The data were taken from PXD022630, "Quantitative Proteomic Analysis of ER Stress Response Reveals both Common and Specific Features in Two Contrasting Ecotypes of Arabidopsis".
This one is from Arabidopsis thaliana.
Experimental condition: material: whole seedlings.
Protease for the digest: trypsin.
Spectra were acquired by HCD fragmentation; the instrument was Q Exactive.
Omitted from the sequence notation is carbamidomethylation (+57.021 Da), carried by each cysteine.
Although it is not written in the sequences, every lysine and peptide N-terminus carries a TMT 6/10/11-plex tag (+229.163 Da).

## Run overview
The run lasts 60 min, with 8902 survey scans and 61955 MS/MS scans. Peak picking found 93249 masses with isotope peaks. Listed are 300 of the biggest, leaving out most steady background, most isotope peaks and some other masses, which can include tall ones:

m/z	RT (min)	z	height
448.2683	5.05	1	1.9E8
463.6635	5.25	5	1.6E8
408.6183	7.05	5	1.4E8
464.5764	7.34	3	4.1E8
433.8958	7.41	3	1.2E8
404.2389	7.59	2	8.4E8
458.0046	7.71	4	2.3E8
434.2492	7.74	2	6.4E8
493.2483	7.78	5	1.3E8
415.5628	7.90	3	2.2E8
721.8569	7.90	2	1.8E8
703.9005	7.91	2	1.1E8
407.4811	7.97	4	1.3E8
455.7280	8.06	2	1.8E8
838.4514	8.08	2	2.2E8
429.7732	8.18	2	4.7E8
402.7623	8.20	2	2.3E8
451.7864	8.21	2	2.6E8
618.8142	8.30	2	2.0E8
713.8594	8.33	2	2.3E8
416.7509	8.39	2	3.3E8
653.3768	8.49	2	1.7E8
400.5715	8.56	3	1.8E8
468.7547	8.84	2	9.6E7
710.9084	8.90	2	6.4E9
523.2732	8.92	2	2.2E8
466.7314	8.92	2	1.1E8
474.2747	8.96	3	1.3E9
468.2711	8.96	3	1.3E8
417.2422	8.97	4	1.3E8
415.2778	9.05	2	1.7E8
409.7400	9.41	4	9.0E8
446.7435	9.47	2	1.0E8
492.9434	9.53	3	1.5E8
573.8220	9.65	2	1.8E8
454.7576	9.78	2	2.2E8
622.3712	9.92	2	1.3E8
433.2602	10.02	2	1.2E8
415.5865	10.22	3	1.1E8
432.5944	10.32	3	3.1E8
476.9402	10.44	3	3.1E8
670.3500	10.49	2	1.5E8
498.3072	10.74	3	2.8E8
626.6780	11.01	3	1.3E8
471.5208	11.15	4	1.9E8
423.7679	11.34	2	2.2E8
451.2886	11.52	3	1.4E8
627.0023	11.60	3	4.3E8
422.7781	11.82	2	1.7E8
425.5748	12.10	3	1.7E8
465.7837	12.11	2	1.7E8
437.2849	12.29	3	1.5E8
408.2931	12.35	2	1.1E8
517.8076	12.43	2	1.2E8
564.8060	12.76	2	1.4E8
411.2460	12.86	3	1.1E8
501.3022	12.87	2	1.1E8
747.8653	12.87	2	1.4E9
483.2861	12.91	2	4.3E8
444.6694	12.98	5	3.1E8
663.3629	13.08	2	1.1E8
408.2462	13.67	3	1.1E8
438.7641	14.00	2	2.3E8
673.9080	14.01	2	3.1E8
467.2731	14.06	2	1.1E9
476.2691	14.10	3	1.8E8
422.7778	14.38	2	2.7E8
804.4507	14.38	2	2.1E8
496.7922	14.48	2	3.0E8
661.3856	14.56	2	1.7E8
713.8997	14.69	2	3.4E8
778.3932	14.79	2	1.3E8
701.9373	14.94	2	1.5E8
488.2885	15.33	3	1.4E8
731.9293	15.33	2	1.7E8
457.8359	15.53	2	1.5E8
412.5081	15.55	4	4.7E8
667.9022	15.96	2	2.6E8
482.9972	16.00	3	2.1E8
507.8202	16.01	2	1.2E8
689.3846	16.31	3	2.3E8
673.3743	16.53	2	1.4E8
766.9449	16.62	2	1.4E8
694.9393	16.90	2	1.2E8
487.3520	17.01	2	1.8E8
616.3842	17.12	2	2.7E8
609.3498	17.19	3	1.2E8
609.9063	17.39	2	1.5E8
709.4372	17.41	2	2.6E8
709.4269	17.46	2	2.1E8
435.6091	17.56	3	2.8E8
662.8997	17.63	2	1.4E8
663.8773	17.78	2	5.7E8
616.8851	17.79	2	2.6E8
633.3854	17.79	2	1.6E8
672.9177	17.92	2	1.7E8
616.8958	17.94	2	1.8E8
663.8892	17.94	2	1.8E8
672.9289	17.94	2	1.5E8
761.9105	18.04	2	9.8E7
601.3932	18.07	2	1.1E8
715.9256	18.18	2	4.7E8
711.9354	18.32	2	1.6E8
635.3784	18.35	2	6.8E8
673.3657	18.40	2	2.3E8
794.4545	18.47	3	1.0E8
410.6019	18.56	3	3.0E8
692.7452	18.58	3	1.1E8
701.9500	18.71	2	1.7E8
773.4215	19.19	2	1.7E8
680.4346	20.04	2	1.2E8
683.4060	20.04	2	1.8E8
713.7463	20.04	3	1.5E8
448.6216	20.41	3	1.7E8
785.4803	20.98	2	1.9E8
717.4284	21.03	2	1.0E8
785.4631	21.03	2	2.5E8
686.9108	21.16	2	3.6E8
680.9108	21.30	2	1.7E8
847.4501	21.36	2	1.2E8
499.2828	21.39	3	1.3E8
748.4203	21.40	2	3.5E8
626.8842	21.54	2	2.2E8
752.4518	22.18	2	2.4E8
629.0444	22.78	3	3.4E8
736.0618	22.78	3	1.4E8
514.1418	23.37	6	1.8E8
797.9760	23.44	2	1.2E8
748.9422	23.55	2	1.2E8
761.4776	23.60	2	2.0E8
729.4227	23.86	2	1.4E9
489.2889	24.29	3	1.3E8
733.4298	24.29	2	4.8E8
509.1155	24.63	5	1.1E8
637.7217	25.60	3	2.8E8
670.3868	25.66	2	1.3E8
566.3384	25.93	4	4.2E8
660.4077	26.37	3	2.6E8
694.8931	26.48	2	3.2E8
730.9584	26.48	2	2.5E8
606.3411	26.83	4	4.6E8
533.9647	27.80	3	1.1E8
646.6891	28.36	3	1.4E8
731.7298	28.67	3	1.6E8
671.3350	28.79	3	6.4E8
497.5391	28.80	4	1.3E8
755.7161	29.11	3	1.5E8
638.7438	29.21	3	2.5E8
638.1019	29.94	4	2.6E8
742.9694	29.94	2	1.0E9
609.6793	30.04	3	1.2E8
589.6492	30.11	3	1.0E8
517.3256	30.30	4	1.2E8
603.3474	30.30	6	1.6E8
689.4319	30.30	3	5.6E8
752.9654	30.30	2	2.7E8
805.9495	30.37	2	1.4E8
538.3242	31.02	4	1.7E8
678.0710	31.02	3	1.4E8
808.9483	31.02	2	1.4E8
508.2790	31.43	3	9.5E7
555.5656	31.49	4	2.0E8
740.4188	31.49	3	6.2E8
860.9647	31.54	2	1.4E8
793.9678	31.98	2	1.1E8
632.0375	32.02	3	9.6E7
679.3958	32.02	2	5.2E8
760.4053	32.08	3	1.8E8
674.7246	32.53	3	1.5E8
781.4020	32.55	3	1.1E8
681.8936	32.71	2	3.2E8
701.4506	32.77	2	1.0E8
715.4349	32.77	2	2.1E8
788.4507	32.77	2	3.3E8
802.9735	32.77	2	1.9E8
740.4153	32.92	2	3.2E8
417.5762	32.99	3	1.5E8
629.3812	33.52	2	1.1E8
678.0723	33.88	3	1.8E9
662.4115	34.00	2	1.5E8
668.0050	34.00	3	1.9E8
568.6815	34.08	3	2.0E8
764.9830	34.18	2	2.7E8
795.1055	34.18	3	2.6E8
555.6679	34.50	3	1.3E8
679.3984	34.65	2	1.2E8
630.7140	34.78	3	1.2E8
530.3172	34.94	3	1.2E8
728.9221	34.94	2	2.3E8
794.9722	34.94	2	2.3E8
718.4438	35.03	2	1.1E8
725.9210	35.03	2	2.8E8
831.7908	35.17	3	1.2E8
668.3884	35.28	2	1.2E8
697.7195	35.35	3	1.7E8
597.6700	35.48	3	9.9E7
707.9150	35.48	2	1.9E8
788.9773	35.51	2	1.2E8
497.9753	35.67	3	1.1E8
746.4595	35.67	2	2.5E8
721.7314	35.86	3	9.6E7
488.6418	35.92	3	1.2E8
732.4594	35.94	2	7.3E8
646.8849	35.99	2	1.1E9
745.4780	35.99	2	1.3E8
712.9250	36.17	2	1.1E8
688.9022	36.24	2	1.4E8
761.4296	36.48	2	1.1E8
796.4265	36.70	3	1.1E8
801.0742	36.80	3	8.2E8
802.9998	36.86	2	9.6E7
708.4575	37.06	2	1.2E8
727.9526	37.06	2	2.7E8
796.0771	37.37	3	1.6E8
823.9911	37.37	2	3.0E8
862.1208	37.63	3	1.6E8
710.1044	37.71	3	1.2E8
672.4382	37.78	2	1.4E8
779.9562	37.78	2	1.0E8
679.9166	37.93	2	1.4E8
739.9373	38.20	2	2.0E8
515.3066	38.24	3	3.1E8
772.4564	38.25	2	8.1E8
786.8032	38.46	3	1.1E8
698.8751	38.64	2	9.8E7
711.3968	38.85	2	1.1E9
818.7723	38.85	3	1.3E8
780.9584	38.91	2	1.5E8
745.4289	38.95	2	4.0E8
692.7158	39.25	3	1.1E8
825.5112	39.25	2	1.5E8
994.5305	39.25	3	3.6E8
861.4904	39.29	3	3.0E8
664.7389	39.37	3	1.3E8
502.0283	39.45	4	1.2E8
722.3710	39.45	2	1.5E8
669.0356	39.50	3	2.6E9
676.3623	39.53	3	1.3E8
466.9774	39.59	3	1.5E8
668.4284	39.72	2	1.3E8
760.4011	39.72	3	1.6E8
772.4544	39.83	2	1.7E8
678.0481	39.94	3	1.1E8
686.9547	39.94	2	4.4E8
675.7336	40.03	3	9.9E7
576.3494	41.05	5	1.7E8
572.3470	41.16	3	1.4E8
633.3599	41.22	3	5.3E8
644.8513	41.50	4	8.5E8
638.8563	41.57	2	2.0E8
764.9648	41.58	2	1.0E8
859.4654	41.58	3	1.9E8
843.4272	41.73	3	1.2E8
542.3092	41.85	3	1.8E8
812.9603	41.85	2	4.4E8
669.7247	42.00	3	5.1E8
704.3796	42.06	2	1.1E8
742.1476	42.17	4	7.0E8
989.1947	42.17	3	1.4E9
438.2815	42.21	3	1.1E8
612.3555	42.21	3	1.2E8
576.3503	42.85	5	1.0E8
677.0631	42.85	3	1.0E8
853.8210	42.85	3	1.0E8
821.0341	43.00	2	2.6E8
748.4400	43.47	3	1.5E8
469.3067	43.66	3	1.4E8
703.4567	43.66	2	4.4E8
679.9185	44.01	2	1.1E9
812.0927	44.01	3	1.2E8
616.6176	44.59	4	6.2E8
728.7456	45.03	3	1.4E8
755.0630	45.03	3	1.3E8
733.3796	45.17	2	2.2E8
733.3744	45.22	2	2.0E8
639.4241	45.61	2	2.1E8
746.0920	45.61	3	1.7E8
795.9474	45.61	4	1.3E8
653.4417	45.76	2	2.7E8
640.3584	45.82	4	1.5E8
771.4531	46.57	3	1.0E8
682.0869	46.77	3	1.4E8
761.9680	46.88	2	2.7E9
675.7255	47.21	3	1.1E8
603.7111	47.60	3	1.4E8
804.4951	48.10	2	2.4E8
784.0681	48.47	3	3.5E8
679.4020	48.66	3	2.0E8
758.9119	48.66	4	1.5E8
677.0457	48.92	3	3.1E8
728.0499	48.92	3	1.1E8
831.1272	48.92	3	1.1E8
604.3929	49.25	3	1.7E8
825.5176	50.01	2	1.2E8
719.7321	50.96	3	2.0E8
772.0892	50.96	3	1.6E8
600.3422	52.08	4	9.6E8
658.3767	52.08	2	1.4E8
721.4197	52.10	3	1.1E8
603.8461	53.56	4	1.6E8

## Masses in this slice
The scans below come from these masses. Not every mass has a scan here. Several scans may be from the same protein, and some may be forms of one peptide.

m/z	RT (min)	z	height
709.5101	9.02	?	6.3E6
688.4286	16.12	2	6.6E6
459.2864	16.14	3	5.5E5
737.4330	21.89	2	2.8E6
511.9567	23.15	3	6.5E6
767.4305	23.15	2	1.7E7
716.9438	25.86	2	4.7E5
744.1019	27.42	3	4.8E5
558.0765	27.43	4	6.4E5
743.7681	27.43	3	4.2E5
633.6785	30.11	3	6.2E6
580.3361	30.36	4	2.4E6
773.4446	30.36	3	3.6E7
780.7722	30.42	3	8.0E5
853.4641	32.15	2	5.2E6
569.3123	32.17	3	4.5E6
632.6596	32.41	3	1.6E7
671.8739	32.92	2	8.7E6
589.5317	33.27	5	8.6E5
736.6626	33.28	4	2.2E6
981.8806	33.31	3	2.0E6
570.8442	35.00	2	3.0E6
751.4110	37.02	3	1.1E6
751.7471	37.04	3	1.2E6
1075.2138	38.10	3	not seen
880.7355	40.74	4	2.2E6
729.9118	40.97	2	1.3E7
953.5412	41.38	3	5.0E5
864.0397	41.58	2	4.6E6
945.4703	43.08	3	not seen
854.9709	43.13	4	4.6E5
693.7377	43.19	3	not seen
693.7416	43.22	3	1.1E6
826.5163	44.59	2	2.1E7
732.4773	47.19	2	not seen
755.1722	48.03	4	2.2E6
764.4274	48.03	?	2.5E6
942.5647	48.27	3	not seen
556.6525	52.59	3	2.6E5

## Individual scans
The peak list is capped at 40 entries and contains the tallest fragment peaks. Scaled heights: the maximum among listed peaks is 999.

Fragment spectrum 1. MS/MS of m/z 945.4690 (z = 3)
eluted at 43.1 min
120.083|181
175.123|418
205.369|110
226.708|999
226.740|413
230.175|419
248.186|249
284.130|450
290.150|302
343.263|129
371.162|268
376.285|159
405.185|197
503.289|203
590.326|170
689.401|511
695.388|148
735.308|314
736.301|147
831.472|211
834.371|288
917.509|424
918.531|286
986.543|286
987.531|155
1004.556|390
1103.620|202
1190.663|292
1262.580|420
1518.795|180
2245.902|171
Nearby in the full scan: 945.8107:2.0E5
Annotation:
689.401	b4
284.130	int. PAD
917.509	b6
1262.580	y11
230.175	cleaved tag
175.123	y1
1004.556	b7
735.308	y6
290.150	y2
1190.663	b9
834.371	y7
986.543	b7-H2O
371.162	int. SPAD
503.289	b2
1103.620	b8
405.185	y3
590.326	b3
987.531	b7-H2O iso1
736.301	y6 iso1
343.263	b1
Suggested sequence: LCSVLDSVSPADVGLEEVSQDDDR
Confidence: 99%
Other possibilities: none close

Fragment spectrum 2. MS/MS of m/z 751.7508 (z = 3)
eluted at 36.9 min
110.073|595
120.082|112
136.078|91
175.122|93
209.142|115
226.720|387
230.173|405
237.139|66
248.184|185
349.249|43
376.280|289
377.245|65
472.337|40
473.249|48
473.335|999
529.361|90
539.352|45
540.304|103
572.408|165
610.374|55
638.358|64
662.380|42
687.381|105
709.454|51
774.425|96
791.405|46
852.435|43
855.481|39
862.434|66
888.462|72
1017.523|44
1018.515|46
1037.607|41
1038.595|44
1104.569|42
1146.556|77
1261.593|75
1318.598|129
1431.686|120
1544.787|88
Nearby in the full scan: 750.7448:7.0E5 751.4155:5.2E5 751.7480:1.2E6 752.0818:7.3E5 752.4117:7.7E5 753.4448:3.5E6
Annotation:
473.335	y2
110.073	immonium H
230.173	cleaved tag
376.280	y1
572.408	y3
1318.598	b9
1431.686	b10
209.142	int. HV-CO
120.082	immonium F
687.381	b3
540.304	b2
774.425	b4
136.078	immonium Y
1544.787	b11
1146.556	b7
1261.593	b8
888.462	b5
237.139	int. HV
377.245	b1
610.374	y9-NH3++
709.454	y4
1018.515	b6 iso1
1017.523	b6
349.249	a1
Suggested sequence: FYFSNEEN[+0.9840]GLLHVPK
Confidence: 95%
Other possibilities: none close

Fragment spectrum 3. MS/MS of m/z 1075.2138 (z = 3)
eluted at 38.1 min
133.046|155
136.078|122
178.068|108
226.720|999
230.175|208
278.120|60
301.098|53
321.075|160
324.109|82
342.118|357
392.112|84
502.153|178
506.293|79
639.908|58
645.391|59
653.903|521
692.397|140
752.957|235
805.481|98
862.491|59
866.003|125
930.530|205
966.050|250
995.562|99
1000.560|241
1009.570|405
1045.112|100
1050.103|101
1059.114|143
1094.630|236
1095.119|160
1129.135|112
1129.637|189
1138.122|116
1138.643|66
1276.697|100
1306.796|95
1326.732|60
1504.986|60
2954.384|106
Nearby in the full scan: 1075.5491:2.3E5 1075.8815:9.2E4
Annotation: no ion series assigned
Suggested sequence: no confident match

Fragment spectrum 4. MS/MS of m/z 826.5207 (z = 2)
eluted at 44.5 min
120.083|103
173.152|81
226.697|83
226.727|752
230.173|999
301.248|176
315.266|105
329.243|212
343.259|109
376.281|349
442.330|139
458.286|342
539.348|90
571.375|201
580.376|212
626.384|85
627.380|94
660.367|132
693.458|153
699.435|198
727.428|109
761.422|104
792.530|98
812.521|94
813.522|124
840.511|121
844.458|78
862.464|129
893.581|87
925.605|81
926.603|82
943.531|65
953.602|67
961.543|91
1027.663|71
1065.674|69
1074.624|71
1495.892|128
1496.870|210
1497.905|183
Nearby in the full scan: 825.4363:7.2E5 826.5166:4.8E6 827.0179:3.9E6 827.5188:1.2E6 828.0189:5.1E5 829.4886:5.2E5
Annotation:
230.173	cleaved tag
376.281	y1
329.243	b1
571.375	b3
699.435	b4
301.248	a1
442.330	b2
840.511	y5
727.428	y4
812.521	b5
539.348	y2
626.384	y3
926.603	b6 iso1
925.605	b6
953.602	y6
Suggested sequence: VLEQLLTSYK
Confidence: 99%
Other possibilities: none close
Another precursor seems to contribute: IDMATTVLGFK (2+), giving b2 458.286, y3 580.376, b4 660.367, y4 693.458, b5 761.422, y5 792.530, b6 862.464, y6 893.581, b7 961.543, y8 1065.674, b8 1074.624

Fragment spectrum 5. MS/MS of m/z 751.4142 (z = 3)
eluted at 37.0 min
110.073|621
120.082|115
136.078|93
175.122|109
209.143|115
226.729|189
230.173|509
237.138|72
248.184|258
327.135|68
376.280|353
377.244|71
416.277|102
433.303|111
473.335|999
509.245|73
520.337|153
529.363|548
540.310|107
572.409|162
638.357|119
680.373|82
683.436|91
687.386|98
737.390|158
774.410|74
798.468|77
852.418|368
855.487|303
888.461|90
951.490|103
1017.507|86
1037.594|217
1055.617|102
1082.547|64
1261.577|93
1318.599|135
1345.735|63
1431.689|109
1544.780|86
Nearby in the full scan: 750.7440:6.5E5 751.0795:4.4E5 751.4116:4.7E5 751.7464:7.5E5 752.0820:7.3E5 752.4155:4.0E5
Against scan 2, the neutral mass is about 1.01 Da lighter. Recurring here: that scan's b2, b3, b4, b5, b6, y1, y2 and y3.
Annotation:
473.335	y2
110.073	immonium H
230.173	cleaved tag
376.280	y1
572.409	y3
120.082	immonium F
540.310	b2
687.386	b3
136.078	immonium Y
888.461	b5
1017.507	b6
774.410	b4
377.244	b1
Suggested sequence: FYFSNEENGLLHVPK
Confidence: 99%
Other possibilities: none close

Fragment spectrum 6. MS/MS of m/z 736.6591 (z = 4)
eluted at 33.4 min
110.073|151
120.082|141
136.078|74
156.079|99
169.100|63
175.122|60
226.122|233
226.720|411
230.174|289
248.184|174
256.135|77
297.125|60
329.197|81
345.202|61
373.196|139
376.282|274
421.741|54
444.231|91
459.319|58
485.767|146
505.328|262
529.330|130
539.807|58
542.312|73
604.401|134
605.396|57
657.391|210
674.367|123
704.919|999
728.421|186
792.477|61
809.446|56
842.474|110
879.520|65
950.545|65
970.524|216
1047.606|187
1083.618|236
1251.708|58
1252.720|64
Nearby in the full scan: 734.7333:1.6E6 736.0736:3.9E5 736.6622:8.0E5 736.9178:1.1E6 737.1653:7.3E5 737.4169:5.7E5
Annotation:
230.174	cleaved tag
376.282	y1
505.328	y2
1083.618	b8
970.524	b7
657.391	b4
1047.606	y8
728.421	b5
120.082	immonium F
373.196	int. PQF
604.401	y3
529.330	b3
842.474	b6
444.231	int. PQFA
256.135	int. APS
950.545	y7
879.520	y6
792.477	y5
605.396	y3 iso1
809.446	y14-H2O++
Suggested sequence: EGLQANQLPQFAPSSVPASSTVEK
Confidence: 99%
Other possibilities: none close

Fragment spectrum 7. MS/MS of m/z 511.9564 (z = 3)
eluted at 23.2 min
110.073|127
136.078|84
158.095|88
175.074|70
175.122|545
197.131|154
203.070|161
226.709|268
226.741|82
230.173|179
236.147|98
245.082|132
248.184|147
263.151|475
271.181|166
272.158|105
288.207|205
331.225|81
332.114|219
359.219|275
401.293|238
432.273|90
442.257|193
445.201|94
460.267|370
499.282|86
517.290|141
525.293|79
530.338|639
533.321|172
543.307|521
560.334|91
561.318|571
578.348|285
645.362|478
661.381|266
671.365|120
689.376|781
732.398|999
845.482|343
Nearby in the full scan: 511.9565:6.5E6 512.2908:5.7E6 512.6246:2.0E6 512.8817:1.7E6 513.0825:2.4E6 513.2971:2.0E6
Annotation:
732.398	y6
689.376	b4
530.338	y4
561.318	b3
175.122	y1
543.307	b3-H2O
645.362	y5
460.267	b2
845.482	y7
359.219	b1
661.381	a4
401.293	y3
332.114	int. SDE
288.207	y2
442.257	b2-H2O
230.173	cleaved tag
533.321	a3
271.181	y2-NH3
203.070	int. SD
245.082	int. DE
671.365	b4-H2O
445.201	int. LSDE
432.273	a2
158.095	y1-NH3
331.225	a1
175.074	int. SD-CO
Suggested sequence: ETTQLSDEILR
Confidence: 99%
Other possibilities: none close

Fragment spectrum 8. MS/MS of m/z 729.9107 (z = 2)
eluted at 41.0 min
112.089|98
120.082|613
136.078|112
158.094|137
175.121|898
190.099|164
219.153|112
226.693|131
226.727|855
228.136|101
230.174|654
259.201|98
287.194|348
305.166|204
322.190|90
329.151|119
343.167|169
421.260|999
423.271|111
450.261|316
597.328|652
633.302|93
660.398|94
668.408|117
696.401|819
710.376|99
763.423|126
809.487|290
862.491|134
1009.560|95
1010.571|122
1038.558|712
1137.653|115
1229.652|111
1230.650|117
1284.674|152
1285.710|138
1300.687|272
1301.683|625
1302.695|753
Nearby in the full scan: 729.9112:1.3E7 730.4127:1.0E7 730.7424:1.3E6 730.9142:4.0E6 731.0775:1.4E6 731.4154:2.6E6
Annotation:
421.260	y3
175.121	y1
696.401	b4
1038.558	b7
230.174	cleaved tag
597.328	b3
120.082	immonium F
287.194	b1
450.261	b2
809.487	b5
305.166	y2-NH3
343.167	int. LND
158.094	y1-NH3
862.491	y7
763.423	y6
1010.571	a7
329.151	int. NDV
668.408	a4
136.078	immonium Y
228.136	int. LN
112.089	immonium R-NH3
259.201	a1
1009.560	y8
633.302	y5-NH3
322.190	y2
Suggested sequence: GYFVLNDVFR
Confidence: 99%
Other possibilities: none close

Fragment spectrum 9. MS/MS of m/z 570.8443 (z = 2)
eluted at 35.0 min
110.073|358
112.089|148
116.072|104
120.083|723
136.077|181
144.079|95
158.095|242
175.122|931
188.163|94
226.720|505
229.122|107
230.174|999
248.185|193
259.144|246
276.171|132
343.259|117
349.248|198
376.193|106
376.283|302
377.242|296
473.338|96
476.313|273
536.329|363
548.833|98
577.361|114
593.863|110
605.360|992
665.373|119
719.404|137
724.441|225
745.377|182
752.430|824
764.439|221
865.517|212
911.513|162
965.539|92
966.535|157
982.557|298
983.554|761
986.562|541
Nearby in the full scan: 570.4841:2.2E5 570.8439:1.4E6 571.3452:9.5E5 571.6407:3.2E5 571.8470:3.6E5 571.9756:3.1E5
Annotation:
230.174	cleaved tag
605.360	b3
175.122	y1
752.430	b4
120.083	immonium F
536.329	y4
377.242	b1
476.313	b2
259.144	y2-NH3
158.095	y1-NH3
724.441	a4
764.439	y6
865.517	b5
349.248	a1
112.089	immonium R-NH3
276.171	y2
665.373	y5
577.361	a3
229.122	int. VE
376.193	int. VEF
Suggested sequence: FVEFLTR
Confidence: 99%
Other possibilities: none close

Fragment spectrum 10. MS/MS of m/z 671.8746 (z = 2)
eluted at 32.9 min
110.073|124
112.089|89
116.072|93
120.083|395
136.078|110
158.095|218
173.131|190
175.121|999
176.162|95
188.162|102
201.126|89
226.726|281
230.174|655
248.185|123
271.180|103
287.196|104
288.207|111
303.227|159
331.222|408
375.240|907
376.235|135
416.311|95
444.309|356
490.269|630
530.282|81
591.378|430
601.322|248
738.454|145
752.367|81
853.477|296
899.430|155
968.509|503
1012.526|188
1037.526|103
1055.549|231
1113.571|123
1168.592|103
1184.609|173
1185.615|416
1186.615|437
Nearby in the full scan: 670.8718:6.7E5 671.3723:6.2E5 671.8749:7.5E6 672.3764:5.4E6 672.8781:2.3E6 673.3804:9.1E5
Annotation:
175.121	y1
375.240	y3
230.174	cleaved tag
490.269	y4
968.509	b6
591.378	b3
331.222	b1
120.083	immonium F
444.309	b2
853.477	b5
1055.549	b7
158.095	y1-NH3
173.131	int. SI-CO
1012.526	y8
303.227	a1
899.430	y7
738.454	b4
288.207	y2
271.180	y2-NH3
1037.526	b7-H2O
416.311	a2
112.089	immonium R-NH3
201.126	int. SI
752.367	y6
Suggested sequence: TLFFDDSIR
Confidence: 90%
Other possibilities: TIFFDDSIR [10%]

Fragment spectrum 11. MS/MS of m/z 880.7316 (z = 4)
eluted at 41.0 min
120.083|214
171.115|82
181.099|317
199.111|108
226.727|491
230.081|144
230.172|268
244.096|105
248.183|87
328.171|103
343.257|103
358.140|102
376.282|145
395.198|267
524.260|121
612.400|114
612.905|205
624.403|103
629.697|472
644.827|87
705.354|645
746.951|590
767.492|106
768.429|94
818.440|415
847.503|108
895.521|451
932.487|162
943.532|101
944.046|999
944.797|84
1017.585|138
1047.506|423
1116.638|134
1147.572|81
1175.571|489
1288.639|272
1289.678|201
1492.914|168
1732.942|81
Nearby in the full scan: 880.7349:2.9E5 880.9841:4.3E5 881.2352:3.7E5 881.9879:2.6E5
Annotation:
944.046	y13++
705.354	b4
746.951	y9++
1175.571	b8
629.697	y13+++
895.521	y12++
1047.506	b7
818.440	b5
181.099	int. PT-H2O
230.172	cleaved tag
395.198	int. PPAE
120.083	immonium F
1492.914	y9
932.487	b6
376.282	y1
230.081	int. ND
1017.585	y14++
1116.638	y16++
612.400	y6++
199.111	int. PT
244.096	int. DQ
624.403	y3
343.257	b1
358.140	int. NDQ
171.115	int. PT-CO
1147.572	a8
Suggested sequence: LCSDINDQLPTFPPAEPGDKEITFK
Confidence: 99%
Other possibilities: none close

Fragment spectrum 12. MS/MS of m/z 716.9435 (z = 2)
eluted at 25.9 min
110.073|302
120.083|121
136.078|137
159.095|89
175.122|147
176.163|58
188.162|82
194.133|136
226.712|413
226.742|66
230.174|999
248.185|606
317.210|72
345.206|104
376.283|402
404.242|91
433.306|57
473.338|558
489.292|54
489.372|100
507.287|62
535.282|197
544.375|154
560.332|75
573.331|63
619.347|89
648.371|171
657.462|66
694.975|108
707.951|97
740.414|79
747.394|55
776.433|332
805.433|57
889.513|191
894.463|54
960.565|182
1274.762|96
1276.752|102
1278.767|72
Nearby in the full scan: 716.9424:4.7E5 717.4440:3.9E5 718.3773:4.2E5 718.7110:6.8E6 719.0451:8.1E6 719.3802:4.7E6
Annotation:
230.174	cleaved tag
473.338	y2
376.283	y1
776.433	b5
535.282	b3
889.513	b6
960.565	b7
648.371	b4
544.375	y3
404.242	b2
317.210	b1
657.462	y4
507.287	a3
Suggested sequence: SSMIQLAPK
Confidence: 99%
Other possibilities: none close

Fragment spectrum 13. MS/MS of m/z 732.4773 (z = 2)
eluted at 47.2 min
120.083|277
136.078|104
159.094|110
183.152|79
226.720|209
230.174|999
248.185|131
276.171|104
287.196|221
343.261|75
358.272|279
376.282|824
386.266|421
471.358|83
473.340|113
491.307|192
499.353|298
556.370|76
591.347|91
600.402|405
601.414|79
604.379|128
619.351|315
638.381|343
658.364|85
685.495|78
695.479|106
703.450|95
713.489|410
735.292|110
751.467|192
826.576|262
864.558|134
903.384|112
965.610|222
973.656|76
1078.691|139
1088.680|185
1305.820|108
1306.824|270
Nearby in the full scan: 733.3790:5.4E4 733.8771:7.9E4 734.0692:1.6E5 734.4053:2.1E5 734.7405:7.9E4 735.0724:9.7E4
Annotation:
230.174	cleaved tag
376.282	y1
386.266	b2
713.489	b5
600.402	b4
638.381	y3
499.353	b3
358.272	a2
120.083	immonium F
826.576	b6
965.610	y6
287.196	b1
751.467	y4
491.307	y2
1088.680	b8
1078.691	y7
864.558	y5
695.479	b5-H2O
471.358	a3
601.414	b4 iso1
685.495	a5
973.656	b7
Suggested sequence: GVITLIFDK
Confidence: 99%
Other possibilities: none close

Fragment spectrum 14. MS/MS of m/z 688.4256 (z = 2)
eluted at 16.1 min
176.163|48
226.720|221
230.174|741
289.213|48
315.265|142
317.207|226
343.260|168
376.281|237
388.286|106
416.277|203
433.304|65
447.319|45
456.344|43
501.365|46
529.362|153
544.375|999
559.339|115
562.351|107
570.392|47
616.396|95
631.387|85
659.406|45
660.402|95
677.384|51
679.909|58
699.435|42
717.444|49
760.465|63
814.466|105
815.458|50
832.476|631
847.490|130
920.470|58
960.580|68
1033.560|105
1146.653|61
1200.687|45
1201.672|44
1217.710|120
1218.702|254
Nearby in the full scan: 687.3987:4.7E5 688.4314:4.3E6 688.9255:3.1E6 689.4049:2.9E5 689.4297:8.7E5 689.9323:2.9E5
Annotation:
544.375	y3
230.174	cleaved tag
832.476	b6
376.281	y1
317.207	b1
416.277	b2
529.362	b3
847.490	y6
388.286	a2
814.466	b6-H2O
616.396	b4
960.580	y7
679.909	parent-NH3++
815.458	b6-H2O iso1
717.444	b5
289.213	a1
501.365	a3
659.406	y4
447.319	y2
699.435	b5-H2O
Suggested sequence: SVLSTDPAK
Confidence: 99%
Other possibilities: none close
Another precursor seems to contribute: ILNEDEGK (2+), giving y2 433.304, b2 456.344, y3 562.351, b3 570.392, y4 677.384, y6 920.470, y7 1033.560

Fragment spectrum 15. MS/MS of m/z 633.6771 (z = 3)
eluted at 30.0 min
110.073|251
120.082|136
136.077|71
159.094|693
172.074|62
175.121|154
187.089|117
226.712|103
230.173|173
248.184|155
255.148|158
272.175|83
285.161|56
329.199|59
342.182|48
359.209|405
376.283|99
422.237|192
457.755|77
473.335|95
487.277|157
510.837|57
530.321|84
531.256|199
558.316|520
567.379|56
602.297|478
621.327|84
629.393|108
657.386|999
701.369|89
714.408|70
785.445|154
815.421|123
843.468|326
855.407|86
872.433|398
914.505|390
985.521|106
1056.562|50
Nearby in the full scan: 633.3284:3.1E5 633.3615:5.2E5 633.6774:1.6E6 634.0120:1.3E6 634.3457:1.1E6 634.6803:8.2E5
Annotation:
657.386	b4
159.094	immonium W
558.316	b3
602.297	y6
872.433	y9
914.505	b6
843.468	b5
531.256	y5
230.173	cleaved tag
255.148	y2-NH3
487.277	b2
175.121	y1
629.393	a4
985.521	y10
701.369	y7
855.407	y9-NH3
530.321	a3
272.175	y2
172.074	int. GN
285.161	int. LGN
1056.562	y11
342.182	y3-NH3
Suggested sequence: EQAVWALGNVAGDSPR
Confidence: 99%
Other possibilities: none close

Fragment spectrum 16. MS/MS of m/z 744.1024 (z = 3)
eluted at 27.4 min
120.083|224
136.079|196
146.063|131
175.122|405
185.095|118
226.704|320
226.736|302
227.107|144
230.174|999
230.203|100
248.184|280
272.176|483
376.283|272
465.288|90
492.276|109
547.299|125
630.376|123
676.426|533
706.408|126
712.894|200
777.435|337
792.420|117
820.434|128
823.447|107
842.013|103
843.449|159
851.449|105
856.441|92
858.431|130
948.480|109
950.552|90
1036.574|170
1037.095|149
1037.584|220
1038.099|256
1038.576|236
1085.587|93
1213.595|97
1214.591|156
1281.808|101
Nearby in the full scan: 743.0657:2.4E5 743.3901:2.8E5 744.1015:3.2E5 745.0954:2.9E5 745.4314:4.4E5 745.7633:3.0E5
Annotation:
230.174	cleaved tag
676.426	y6
175.122	y1
777.435	b9++
120.083	immonium F
547.299	b3
948.480	b6
1281.808	y9
465.288	y4-NH3
Suggested sequence: TTDCLQTFKPPPPLR via the M+1 peak
Confidence: 90%
Other possibilities: none close

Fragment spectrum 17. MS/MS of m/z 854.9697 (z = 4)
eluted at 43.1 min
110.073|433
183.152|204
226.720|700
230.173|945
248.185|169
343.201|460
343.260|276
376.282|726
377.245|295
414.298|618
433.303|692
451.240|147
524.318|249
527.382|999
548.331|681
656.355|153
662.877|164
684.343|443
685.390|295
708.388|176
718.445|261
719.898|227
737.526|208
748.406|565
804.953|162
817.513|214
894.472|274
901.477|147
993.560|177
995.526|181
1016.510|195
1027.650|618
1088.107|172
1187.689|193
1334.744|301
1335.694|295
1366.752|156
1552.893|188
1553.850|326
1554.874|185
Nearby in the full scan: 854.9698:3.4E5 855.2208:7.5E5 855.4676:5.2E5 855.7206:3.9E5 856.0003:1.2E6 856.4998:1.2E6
Annotation:
527.382	b3
230.173	cleaved tag
376.282	y1
433.303	y2
548.331	y3
414.298	b2
343.201	y4++
110.073	immonium H
685.390	y4
343.260	b1
737.526	b5
1016.510	y7
995.526	y15++
1088.107	b18++
1366.752	b23++
451.240	y6++
901.477	y6
Suggested sequence: IAIPITTTANSDFRPAFEIIDTDHDGK
Confidence: 90%
Other possibilities: none close

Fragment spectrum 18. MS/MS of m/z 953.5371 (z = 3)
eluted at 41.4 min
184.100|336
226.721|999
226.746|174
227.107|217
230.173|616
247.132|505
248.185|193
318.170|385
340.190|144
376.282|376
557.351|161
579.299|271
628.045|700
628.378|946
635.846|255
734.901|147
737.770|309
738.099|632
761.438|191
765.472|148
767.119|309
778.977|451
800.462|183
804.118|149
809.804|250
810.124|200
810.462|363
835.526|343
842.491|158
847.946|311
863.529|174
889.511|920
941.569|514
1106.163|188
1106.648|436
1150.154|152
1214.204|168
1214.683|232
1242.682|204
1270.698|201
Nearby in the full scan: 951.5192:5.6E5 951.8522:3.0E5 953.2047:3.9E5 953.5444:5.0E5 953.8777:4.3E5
Annotation: no ion series assigned
Suggested sequence: no reliable match

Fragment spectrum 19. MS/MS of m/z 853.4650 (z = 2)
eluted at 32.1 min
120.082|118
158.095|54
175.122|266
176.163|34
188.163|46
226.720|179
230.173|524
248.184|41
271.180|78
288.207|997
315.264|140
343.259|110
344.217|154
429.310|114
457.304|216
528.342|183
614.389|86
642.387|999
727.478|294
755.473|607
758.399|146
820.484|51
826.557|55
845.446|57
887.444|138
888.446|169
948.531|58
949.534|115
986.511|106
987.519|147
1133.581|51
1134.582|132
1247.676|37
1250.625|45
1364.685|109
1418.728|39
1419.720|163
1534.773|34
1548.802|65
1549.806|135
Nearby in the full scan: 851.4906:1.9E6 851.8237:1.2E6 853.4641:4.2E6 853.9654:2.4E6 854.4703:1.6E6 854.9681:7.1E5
Annotation:
288.207	y2
230.173	cleaved tag
175.122	y1
457.304	b2
758.399	b5
315.264	a1
887.444	b6
120.082	immonium F
429.310	a2
343.259	b1
986.511	b7
271.180	y2-NH3
948.531	y8
158.095	y1-NH3
1133.581	b8
1418.728	b11
Suggested sequence: INGEDEVFIGDIR
Confidence: 99%
Other possibilities: none close

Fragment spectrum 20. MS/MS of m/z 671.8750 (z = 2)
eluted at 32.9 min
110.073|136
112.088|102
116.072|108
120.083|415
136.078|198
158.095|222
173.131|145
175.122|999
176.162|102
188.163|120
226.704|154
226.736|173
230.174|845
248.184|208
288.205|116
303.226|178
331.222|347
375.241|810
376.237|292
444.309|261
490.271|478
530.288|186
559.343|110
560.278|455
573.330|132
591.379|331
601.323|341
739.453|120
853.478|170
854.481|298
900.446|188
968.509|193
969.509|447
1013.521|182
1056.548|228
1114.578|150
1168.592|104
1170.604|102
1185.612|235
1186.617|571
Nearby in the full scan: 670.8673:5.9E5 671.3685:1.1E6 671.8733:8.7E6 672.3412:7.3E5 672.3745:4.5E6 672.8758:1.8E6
Same precursor as scan 10 and at about the same time. The peaks in common include scan 10's b2, b3, b5, b6, y1, y2, y3 and y4.
Annotation:
175.122	y1
230.174	cleaved tag
375.241	y3
490.271	y4
120.083	immonium F
331.222	b1
591.379	b3
444.309	b2
158.095	y1-NH3
968.509	b6
303.226	a1
853.478	b5
288.205	y2
112.088	immonium R-NH3
Suggested sequence: TLFFDDSIR
Confidence: 90%
Other possibilities: TIFFDDSIR [10%]

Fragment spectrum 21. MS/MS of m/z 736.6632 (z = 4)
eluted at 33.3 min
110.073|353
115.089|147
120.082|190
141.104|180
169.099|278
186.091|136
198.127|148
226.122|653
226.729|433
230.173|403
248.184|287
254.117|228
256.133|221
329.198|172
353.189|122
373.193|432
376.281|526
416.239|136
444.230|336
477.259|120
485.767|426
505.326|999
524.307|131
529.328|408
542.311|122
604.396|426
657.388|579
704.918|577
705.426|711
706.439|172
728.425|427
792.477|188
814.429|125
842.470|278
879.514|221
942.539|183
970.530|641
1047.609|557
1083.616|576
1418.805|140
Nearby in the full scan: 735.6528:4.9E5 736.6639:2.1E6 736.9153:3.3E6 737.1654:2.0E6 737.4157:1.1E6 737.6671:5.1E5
The same precursor as scan 6 and at about the same time. Shared peaks include that scan's b7, b8, y1, y2, y3, y5, y6 and y8.
Annotation:
505.326	y2
226.122	int. PQ
970.530	b7
657.388	b4
1083.616	b8
1047.609	y8
376.281	y1
373.193	int. PQF
728.425	b5
604.396	y3
529.328	b3
230.173	cleaved tag
444.230	int. PQFA
169.099	int. AP
842.470	b6
256.133	int. APS
879.514	y6
120.082	immonium F
792.477	y5
942.539	a7
141.104	int. AP-CO
198.127	int. PQ-CO
416.239	b2
186.091	int. AN
524.307	y8++
Suggested sequence: EGLQANQLPQFAPSSVPASSTVEK
Confidence: 99%
Other possibilities: none close

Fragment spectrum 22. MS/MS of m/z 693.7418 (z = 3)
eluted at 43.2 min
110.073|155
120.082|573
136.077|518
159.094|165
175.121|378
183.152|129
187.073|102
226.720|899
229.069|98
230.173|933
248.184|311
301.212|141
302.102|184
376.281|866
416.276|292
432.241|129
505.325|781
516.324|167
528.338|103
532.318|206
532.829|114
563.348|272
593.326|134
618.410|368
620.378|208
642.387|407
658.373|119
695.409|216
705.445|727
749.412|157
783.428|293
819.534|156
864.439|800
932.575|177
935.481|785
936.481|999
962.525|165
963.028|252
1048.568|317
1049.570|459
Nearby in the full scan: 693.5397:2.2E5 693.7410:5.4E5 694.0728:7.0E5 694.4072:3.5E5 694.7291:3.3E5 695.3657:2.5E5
Annotation:
230.173	cleaved tag
376.281	y1
864.439	b6
935.481	b7
505.325	y2
705.445	y4
120.082	immonium F
618.410	y3
1048.568	b8
416.276	b2
563.348	b3
302.102	int. GED
932.575	y6
516.324	y7++
749.412	b5
187.073	int. GE
Suggested sequence: SVFGEDALVNLSIEK
Confidence: 99%
Other possibilities: none close

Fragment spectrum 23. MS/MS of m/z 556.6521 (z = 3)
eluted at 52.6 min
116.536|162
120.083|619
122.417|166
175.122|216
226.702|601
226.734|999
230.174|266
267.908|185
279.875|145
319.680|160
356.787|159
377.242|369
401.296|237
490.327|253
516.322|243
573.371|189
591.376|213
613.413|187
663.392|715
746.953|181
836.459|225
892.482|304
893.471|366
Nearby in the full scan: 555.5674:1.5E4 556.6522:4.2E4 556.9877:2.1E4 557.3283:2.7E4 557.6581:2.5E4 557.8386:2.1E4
Annotation:
663.392	y5
120.083	immonium F
377.242	b1
892.482	b6
230.174	cleaved tag
490.327	b2
516.322	y4
401.296	y3
175.122	y1
591.376	b3
573.371	b3-H2O
Suggested sequence: FLTEDGLFDIIR
Confidence: 99%
Other possibilities: none close

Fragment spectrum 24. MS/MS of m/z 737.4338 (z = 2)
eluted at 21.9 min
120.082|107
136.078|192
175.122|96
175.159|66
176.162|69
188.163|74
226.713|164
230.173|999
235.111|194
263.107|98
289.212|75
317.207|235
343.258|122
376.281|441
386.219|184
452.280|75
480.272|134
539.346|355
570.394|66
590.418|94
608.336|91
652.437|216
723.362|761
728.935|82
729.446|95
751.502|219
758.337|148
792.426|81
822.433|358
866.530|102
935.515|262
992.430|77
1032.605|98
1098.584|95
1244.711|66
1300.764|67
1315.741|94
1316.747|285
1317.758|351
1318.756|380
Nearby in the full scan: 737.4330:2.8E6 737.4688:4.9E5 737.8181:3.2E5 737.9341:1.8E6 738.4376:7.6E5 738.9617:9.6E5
Annotation:
230.173	cleaved tag
723.362	b4
376.281	y1
822.433	b5
539.346	y2
935.515	b6
317.207	b1
751.502	y4
652.437	y3
136.078	immonium Y
480.272	b2
866.530	y5
1098.584	b7
608.336	b3
452.280	a2
289.212	a1
Suggested sequence: SYQDVIYK
Confidence: 99%
Other possibilities: none close

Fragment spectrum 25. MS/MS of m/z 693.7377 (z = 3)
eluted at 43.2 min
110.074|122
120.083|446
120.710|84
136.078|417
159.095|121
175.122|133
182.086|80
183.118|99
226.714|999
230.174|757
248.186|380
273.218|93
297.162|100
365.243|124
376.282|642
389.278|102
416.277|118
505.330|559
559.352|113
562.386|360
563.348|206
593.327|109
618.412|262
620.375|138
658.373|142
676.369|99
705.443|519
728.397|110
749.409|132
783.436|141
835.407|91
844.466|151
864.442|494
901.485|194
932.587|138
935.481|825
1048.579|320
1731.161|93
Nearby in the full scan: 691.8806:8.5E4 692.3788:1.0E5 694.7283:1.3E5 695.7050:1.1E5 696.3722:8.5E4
The same precursor as scan 22 and at about the same time. The peaks in common include that scan's b6, b7, b8, y1, y2, y3, y4 and y6.
Annotation:
935.481	b7
230.174	cleaved tag
376.282	y1
505.330	y2
705.443	y4
864.442	b6
120.083	immonium F
1048.579	b8
618.412	y3
563.348	b3
620.375	b4
932.587	y6
749.409	b5
416.277	b2
Suggested sequence: SVFGEDALVNLSIEK
Confidence: 99%
Other possibilities: none close

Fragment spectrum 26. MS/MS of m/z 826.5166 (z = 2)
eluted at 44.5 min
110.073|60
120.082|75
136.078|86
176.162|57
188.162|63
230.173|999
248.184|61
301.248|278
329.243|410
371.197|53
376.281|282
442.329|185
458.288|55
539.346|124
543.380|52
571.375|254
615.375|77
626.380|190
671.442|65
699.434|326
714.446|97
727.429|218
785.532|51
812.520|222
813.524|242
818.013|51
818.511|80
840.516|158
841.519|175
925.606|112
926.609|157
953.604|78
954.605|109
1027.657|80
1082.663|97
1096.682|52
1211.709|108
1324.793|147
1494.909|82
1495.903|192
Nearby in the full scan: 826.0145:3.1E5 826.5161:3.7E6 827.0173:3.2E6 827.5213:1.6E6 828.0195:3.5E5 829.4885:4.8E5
The same precursor as scan 4 and at about the same time. Recurring here: that scan's b5, b6, y1, y2, y3, y4, y5 and y6.
Annotation:
230.173	cleaved tag
329.243	b1
699.434	b4
376.281	y1
301.248	a1
571.375	b3
812.520	b5
727.429	y4
626.380	y3
442.329	b2
840.516	y5
539.346	y2
925.606	b6
136.078	immonium Y
953.604	y6
671.442	a4
371.197	int. LEQ
543.380	a3
Suggested sequence: VLEQLLTSYK
Confidence: 99%
Other possibilities: none close

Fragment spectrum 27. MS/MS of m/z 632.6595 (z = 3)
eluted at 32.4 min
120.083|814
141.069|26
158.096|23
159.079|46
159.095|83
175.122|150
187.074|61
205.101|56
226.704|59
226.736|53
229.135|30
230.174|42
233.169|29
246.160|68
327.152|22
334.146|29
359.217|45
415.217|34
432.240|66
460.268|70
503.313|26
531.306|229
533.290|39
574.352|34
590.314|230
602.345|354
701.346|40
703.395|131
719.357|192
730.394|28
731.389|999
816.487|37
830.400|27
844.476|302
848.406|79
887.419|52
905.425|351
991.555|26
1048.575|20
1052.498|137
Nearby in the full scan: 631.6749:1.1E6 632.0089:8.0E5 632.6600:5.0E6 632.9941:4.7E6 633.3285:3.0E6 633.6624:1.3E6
Annotation:
731.389	b5
120.083	immonium F
602.345	b4
905.425	y8
844.476	b6
590.314	y5
531.306	b3
719.357	y6
175.122	y1
1052.498	y9
703.395	a5
159.095	immonium W
848.406	y7
460.268	b2
246.160	y2
432.240	y3
187.074	int. GE
205.101	int. FG
887.419	y8-H2O
159.079	int. GT
359.217	b1
230.174	cleaved tag
701.346	y6-H2O
533.290	y4
816.487	a6
574.352	a4
415.217	y3-NH3
229.135	y2-NH3
334.146	int. FGE
830.400	y7-H2O
991.555	b7
503.313	a3
141.069	int. GT-H2O
158.096	y1-NH3
1048.575	b8
Suggested sequence: ETAAELFGEEGTWAR
Confidence: 99%
Other possibilities: none close

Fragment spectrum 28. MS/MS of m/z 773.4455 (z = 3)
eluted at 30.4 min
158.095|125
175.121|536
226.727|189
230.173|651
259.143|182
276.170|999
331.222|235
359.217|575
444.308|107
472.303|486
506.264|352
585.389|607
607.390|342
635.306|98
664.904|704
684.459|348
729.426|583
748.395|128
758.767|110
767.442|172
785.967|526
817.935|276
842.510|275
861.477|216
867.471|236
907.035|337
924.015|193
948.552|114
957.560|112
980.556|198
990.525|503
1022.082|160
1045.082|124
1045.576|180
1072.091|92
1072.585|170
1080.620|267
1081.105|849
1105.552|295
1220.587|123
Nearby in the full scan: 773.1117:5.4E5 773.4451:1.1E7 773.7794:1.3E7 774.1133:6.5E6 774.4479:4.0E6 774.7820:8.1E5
Annotation:
276.170	y2
664.904	b8++
230.173	cleaved tag
585.389	b3
729.426	b9++
359.217	b1
175.121	y1
785.967	b10++
990.525	y8
472.303	b2
506.264	y4
684.459	b4
607.390	b7++
907.035	b12++
1105.552	y9
817.935	y12++
842.510	b11++
867.471	y13++
331.222	a1
861.477	y7
980.556	y15++
924.015	y14++
259.143	y2-NH3
767.442	parent-H2O+++
1022.082	b14++
748.395	y6
158.095	y1-NH3
1220.587	y10
948.552	b13-H2O++
957.560	b13++
444.308	a2
635.306	y5
Suggested sequence: ELLVGKDDELLETETR
Confidence: 99%
Other possibilities: none close

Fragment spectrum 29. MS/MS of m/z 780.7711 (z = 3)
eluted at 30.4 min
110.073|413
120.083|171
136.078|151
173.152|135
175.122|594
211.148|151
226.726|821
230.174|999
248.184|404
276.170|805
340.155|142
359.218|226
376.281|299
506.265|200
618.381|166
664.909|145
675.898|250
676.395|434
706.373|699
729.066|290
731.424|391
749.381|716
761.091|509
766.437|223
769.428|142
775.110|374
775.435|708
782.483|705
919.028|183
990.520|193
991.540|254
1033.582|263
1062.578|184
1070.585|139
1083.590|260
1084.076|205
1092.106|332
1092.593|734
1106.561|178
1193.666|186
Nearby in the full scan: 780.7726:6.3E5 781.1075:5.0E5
Annotation:
230.174	cleaved tag
276.170	y2
175.122	y1
1083.590	b15++
991.540	y15++
675.898	b8++
359.218	b1
1084.076	b15++ iso1
506.265	y4
990.520	y8
618.381	b7++
Suggested sequence: ELLVGKDDELLETETR with a sodium ion in place of a proton (+21.982 Da) (unlocalised)
Confidence: 40%
Other possibilities: none close

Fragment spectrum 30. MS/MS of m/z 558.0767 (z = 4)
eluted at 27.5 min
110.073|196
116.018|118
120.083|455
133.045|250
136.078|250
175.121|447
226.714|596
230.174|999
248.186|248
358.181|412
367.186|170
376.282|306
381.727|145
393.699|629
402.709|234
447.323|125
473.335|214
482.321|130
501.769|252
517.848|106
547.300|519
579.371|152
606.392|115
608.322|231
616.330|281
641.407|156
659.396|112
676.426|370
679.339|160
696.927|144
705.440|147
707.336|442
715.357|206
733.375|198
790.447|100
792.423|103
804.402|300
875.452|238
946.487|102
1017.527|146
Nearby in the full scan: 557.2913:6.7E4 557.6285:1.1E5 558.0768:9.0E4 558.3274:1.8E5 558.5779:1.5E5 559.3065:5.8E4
Annotation:
230.174	cleaved tag
547.300	b3
120.083	immonium F
175.121	y1
707.336	b4
676.426	y6
133.045	immonium C(cam)
679.339	a4
641.407	y9++
579.371	y5
705.440	y10++
696.927	y10-NH3++
482.321	y4
606.392	int. TFK
659.396	y6-NH3
Suggested sequence: TTDCLQTFKPPPPLR
Confidence: 99%
Other possibilities: none close

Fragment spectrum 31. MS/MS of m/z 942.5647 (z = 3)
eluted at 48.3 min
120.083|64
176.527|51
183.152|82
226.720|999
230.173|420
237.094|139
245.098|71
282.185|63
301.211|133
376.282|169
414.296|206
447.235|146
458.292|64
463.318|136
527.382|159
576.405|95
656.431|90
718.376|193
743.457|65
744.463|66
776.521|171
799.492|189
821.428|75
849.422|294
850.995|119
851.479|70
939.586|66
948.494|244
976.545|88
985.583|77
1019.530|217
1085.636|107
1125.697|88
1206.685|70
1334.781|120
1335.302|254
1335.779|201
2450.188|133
Annotation:
230.173	cleaved tag
414.296	b2
799.492	y10++
776.521	y5
376.282	y1
527.382	b3
463.318	y2
301.211	b1
850.995	b12++
1085.636	y16++
576.405	y3
656.431	b4
976.545	y14-H2O++
1125.697	y8
985.583	y14++
1206.685	y18++
743.457	b5
Suggested sequence: ALIESIGSLDKDSYVSLLSK
Confidence: 99%
Other possibilities: none close

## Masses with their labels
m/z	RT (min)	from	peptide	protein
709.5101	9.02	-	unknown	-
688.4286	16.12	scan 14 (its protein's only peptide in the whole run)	SVLSTDPAK	HpcH/HpaI aldolase/citrate lyase domain-containing protein (A0A178USY2) (rests on one peptide)
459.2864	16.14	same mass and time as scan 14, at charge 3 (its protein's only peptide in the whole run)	SVLSTDPAK	HpcH/HpaI aldolase/citrate lyase domain-containing protein (A0A178USY2) (rests on one peptide)
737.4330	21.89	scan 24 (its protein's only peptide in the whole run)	SYQDVIYK	PRMT12 (rests on one peptide)
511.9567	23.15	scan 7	ETTQLSDEILR	EIF(ISO)4G1
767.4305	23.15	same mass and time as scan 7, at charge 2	ETTQLSDEILR	EIF(ISO)4G1
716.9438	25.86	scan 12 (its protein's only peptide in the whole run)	SSMIQLAPK	LURP1 (rests on one peptide)
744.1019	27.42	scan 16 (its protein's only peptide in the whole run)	TTDCLQTFKPPPPLR via the M+1 peak	SMU1 (rests on one peptide)
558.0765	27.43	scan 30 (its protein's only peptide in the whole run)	TTDCLQTFKPPPPLR	SMU1 (rests on one peptide)
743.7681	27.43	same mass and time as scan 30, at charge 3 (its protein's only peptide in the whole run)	TTDCLQTFKPPPPLR	SMU1 (rests on one peptide)
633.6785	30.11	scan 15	EQAVWALGNVAGDSPR	IMPA2 (or a close relative)
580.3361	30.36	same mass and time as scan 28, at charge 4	ELLVGKDDELLETETR	At2g37660
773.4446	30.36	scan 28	ELLVGKDDELLETETR	At2g37660
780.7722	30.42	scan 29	ELLVGKDDELLETETR with a sodium ion in place of a proton (+21.982 Da); the site is not settled (only a guess)	At2g37660, if the peptide is right
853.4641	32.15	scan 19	INGEDEVFIGDIR	At2g37660
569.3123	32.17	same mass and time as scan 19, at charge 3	INGEDEVFIGDIR	At2g37660
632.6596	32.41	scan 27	ETAAELFGEEGTWAR	EIF(ISO)4G1
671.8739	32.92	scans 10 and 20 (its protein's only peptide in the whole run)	TLFFDDSIR	Ripening-related protein-like (A0A178UDI2) (rests on one peptide)
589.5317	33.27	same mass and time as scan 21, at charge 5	EGLQANQLPQFAPSSVPASSTVEK	a variant or close relative of IMPA2
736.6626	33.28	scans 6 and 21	EGLQANQLPQFAPSSVPASSTVEK	a variant or close relative of IMPA2
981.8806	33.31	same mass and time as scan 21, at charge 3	EGLQANQLPQFAPSSVPASSTVEK	a variant or close relative of IMPA2
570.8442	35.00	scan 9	FVEFLTR	IMPA2
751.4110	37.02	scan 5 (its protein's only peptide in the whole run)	FYFSNEENGLLHVPK	ER membrane protein complex subunit 3 (Q9SU27) (rests on one peptide)
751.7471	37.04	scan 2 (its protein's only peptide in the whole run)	FYFSNEEN[+0.9840]GLLHVPK	ER membrane protein complex subunit 3 (Q9SU27) (rests on one peptide)
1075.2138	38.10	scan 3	unknown	-
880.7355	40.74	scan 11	LCSDINDQLPTFPPAEPGDKEITFK	EIF(ISO)4G1
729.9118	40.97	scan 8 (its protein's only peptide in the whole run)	GYFVLNDVFR	NTF2 (rests on one peptide)
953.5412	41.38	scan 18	unknown	-
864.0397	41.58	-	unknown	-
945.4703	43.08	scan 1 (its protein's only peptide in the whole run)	LCSVLDSVSPADVGLEEVSQDDDR	PCO3 (rests on one peptide)
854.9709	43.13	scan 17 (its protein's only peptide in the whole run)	IAIPITTTANSDFRPAFEIIDTDHDGK	CP1 (A0A178UBD1) (rests on one peptide)
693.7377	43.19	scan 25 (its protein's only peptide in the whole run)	SVFGEDALVNLSIEK	At4g31490 (rests on one peptide)
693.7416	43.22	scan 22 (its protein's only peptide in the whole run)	SVFGEDALVNLSIEK	At4g31490 (rests on one peptide)
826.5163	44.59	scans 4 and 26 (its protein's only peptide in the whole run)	VLEQLLTSYK	ALDH7B4 (rests on one peptide)
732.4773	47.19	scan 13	GVITLIFDK	EIF(ISO)4G1
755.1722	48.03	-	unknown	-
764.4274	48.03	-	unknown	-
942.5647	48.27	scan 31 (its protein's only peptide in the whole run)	ALIESIGSLDKDSYVSLLSK	At4g17830 (rests on one peptide)
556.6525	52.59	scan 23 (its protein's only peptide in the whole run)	FLTEDGLFDIIR	Replication factor C subunit 1 (A0A7G2FCM3) (rests on one peptide)

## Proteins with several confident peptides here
- Scans 6, 9, 15 and 21: 3 peptides of Importin subunit alpha-2 (IMPA2, F4JL11) or of its close relatives.
- Scans 7, 11, 13 and 27: 4 peptides of Eukaryotic translation initiation factor isoform 4G-1 (EIF(ISO)4G1, Q93ZT6). These scans cover residues 82-92, 96-110, 251-259 and 273-297 of its 780 residues.
- Scans 19 and 28: 2 peptides of Uncharacterized protein At2g37660, chloroplastic (At2g37660, O80934). These scans cover residues 118-130 and 258-273 of its 325 residues. Scan 29 may belong here too.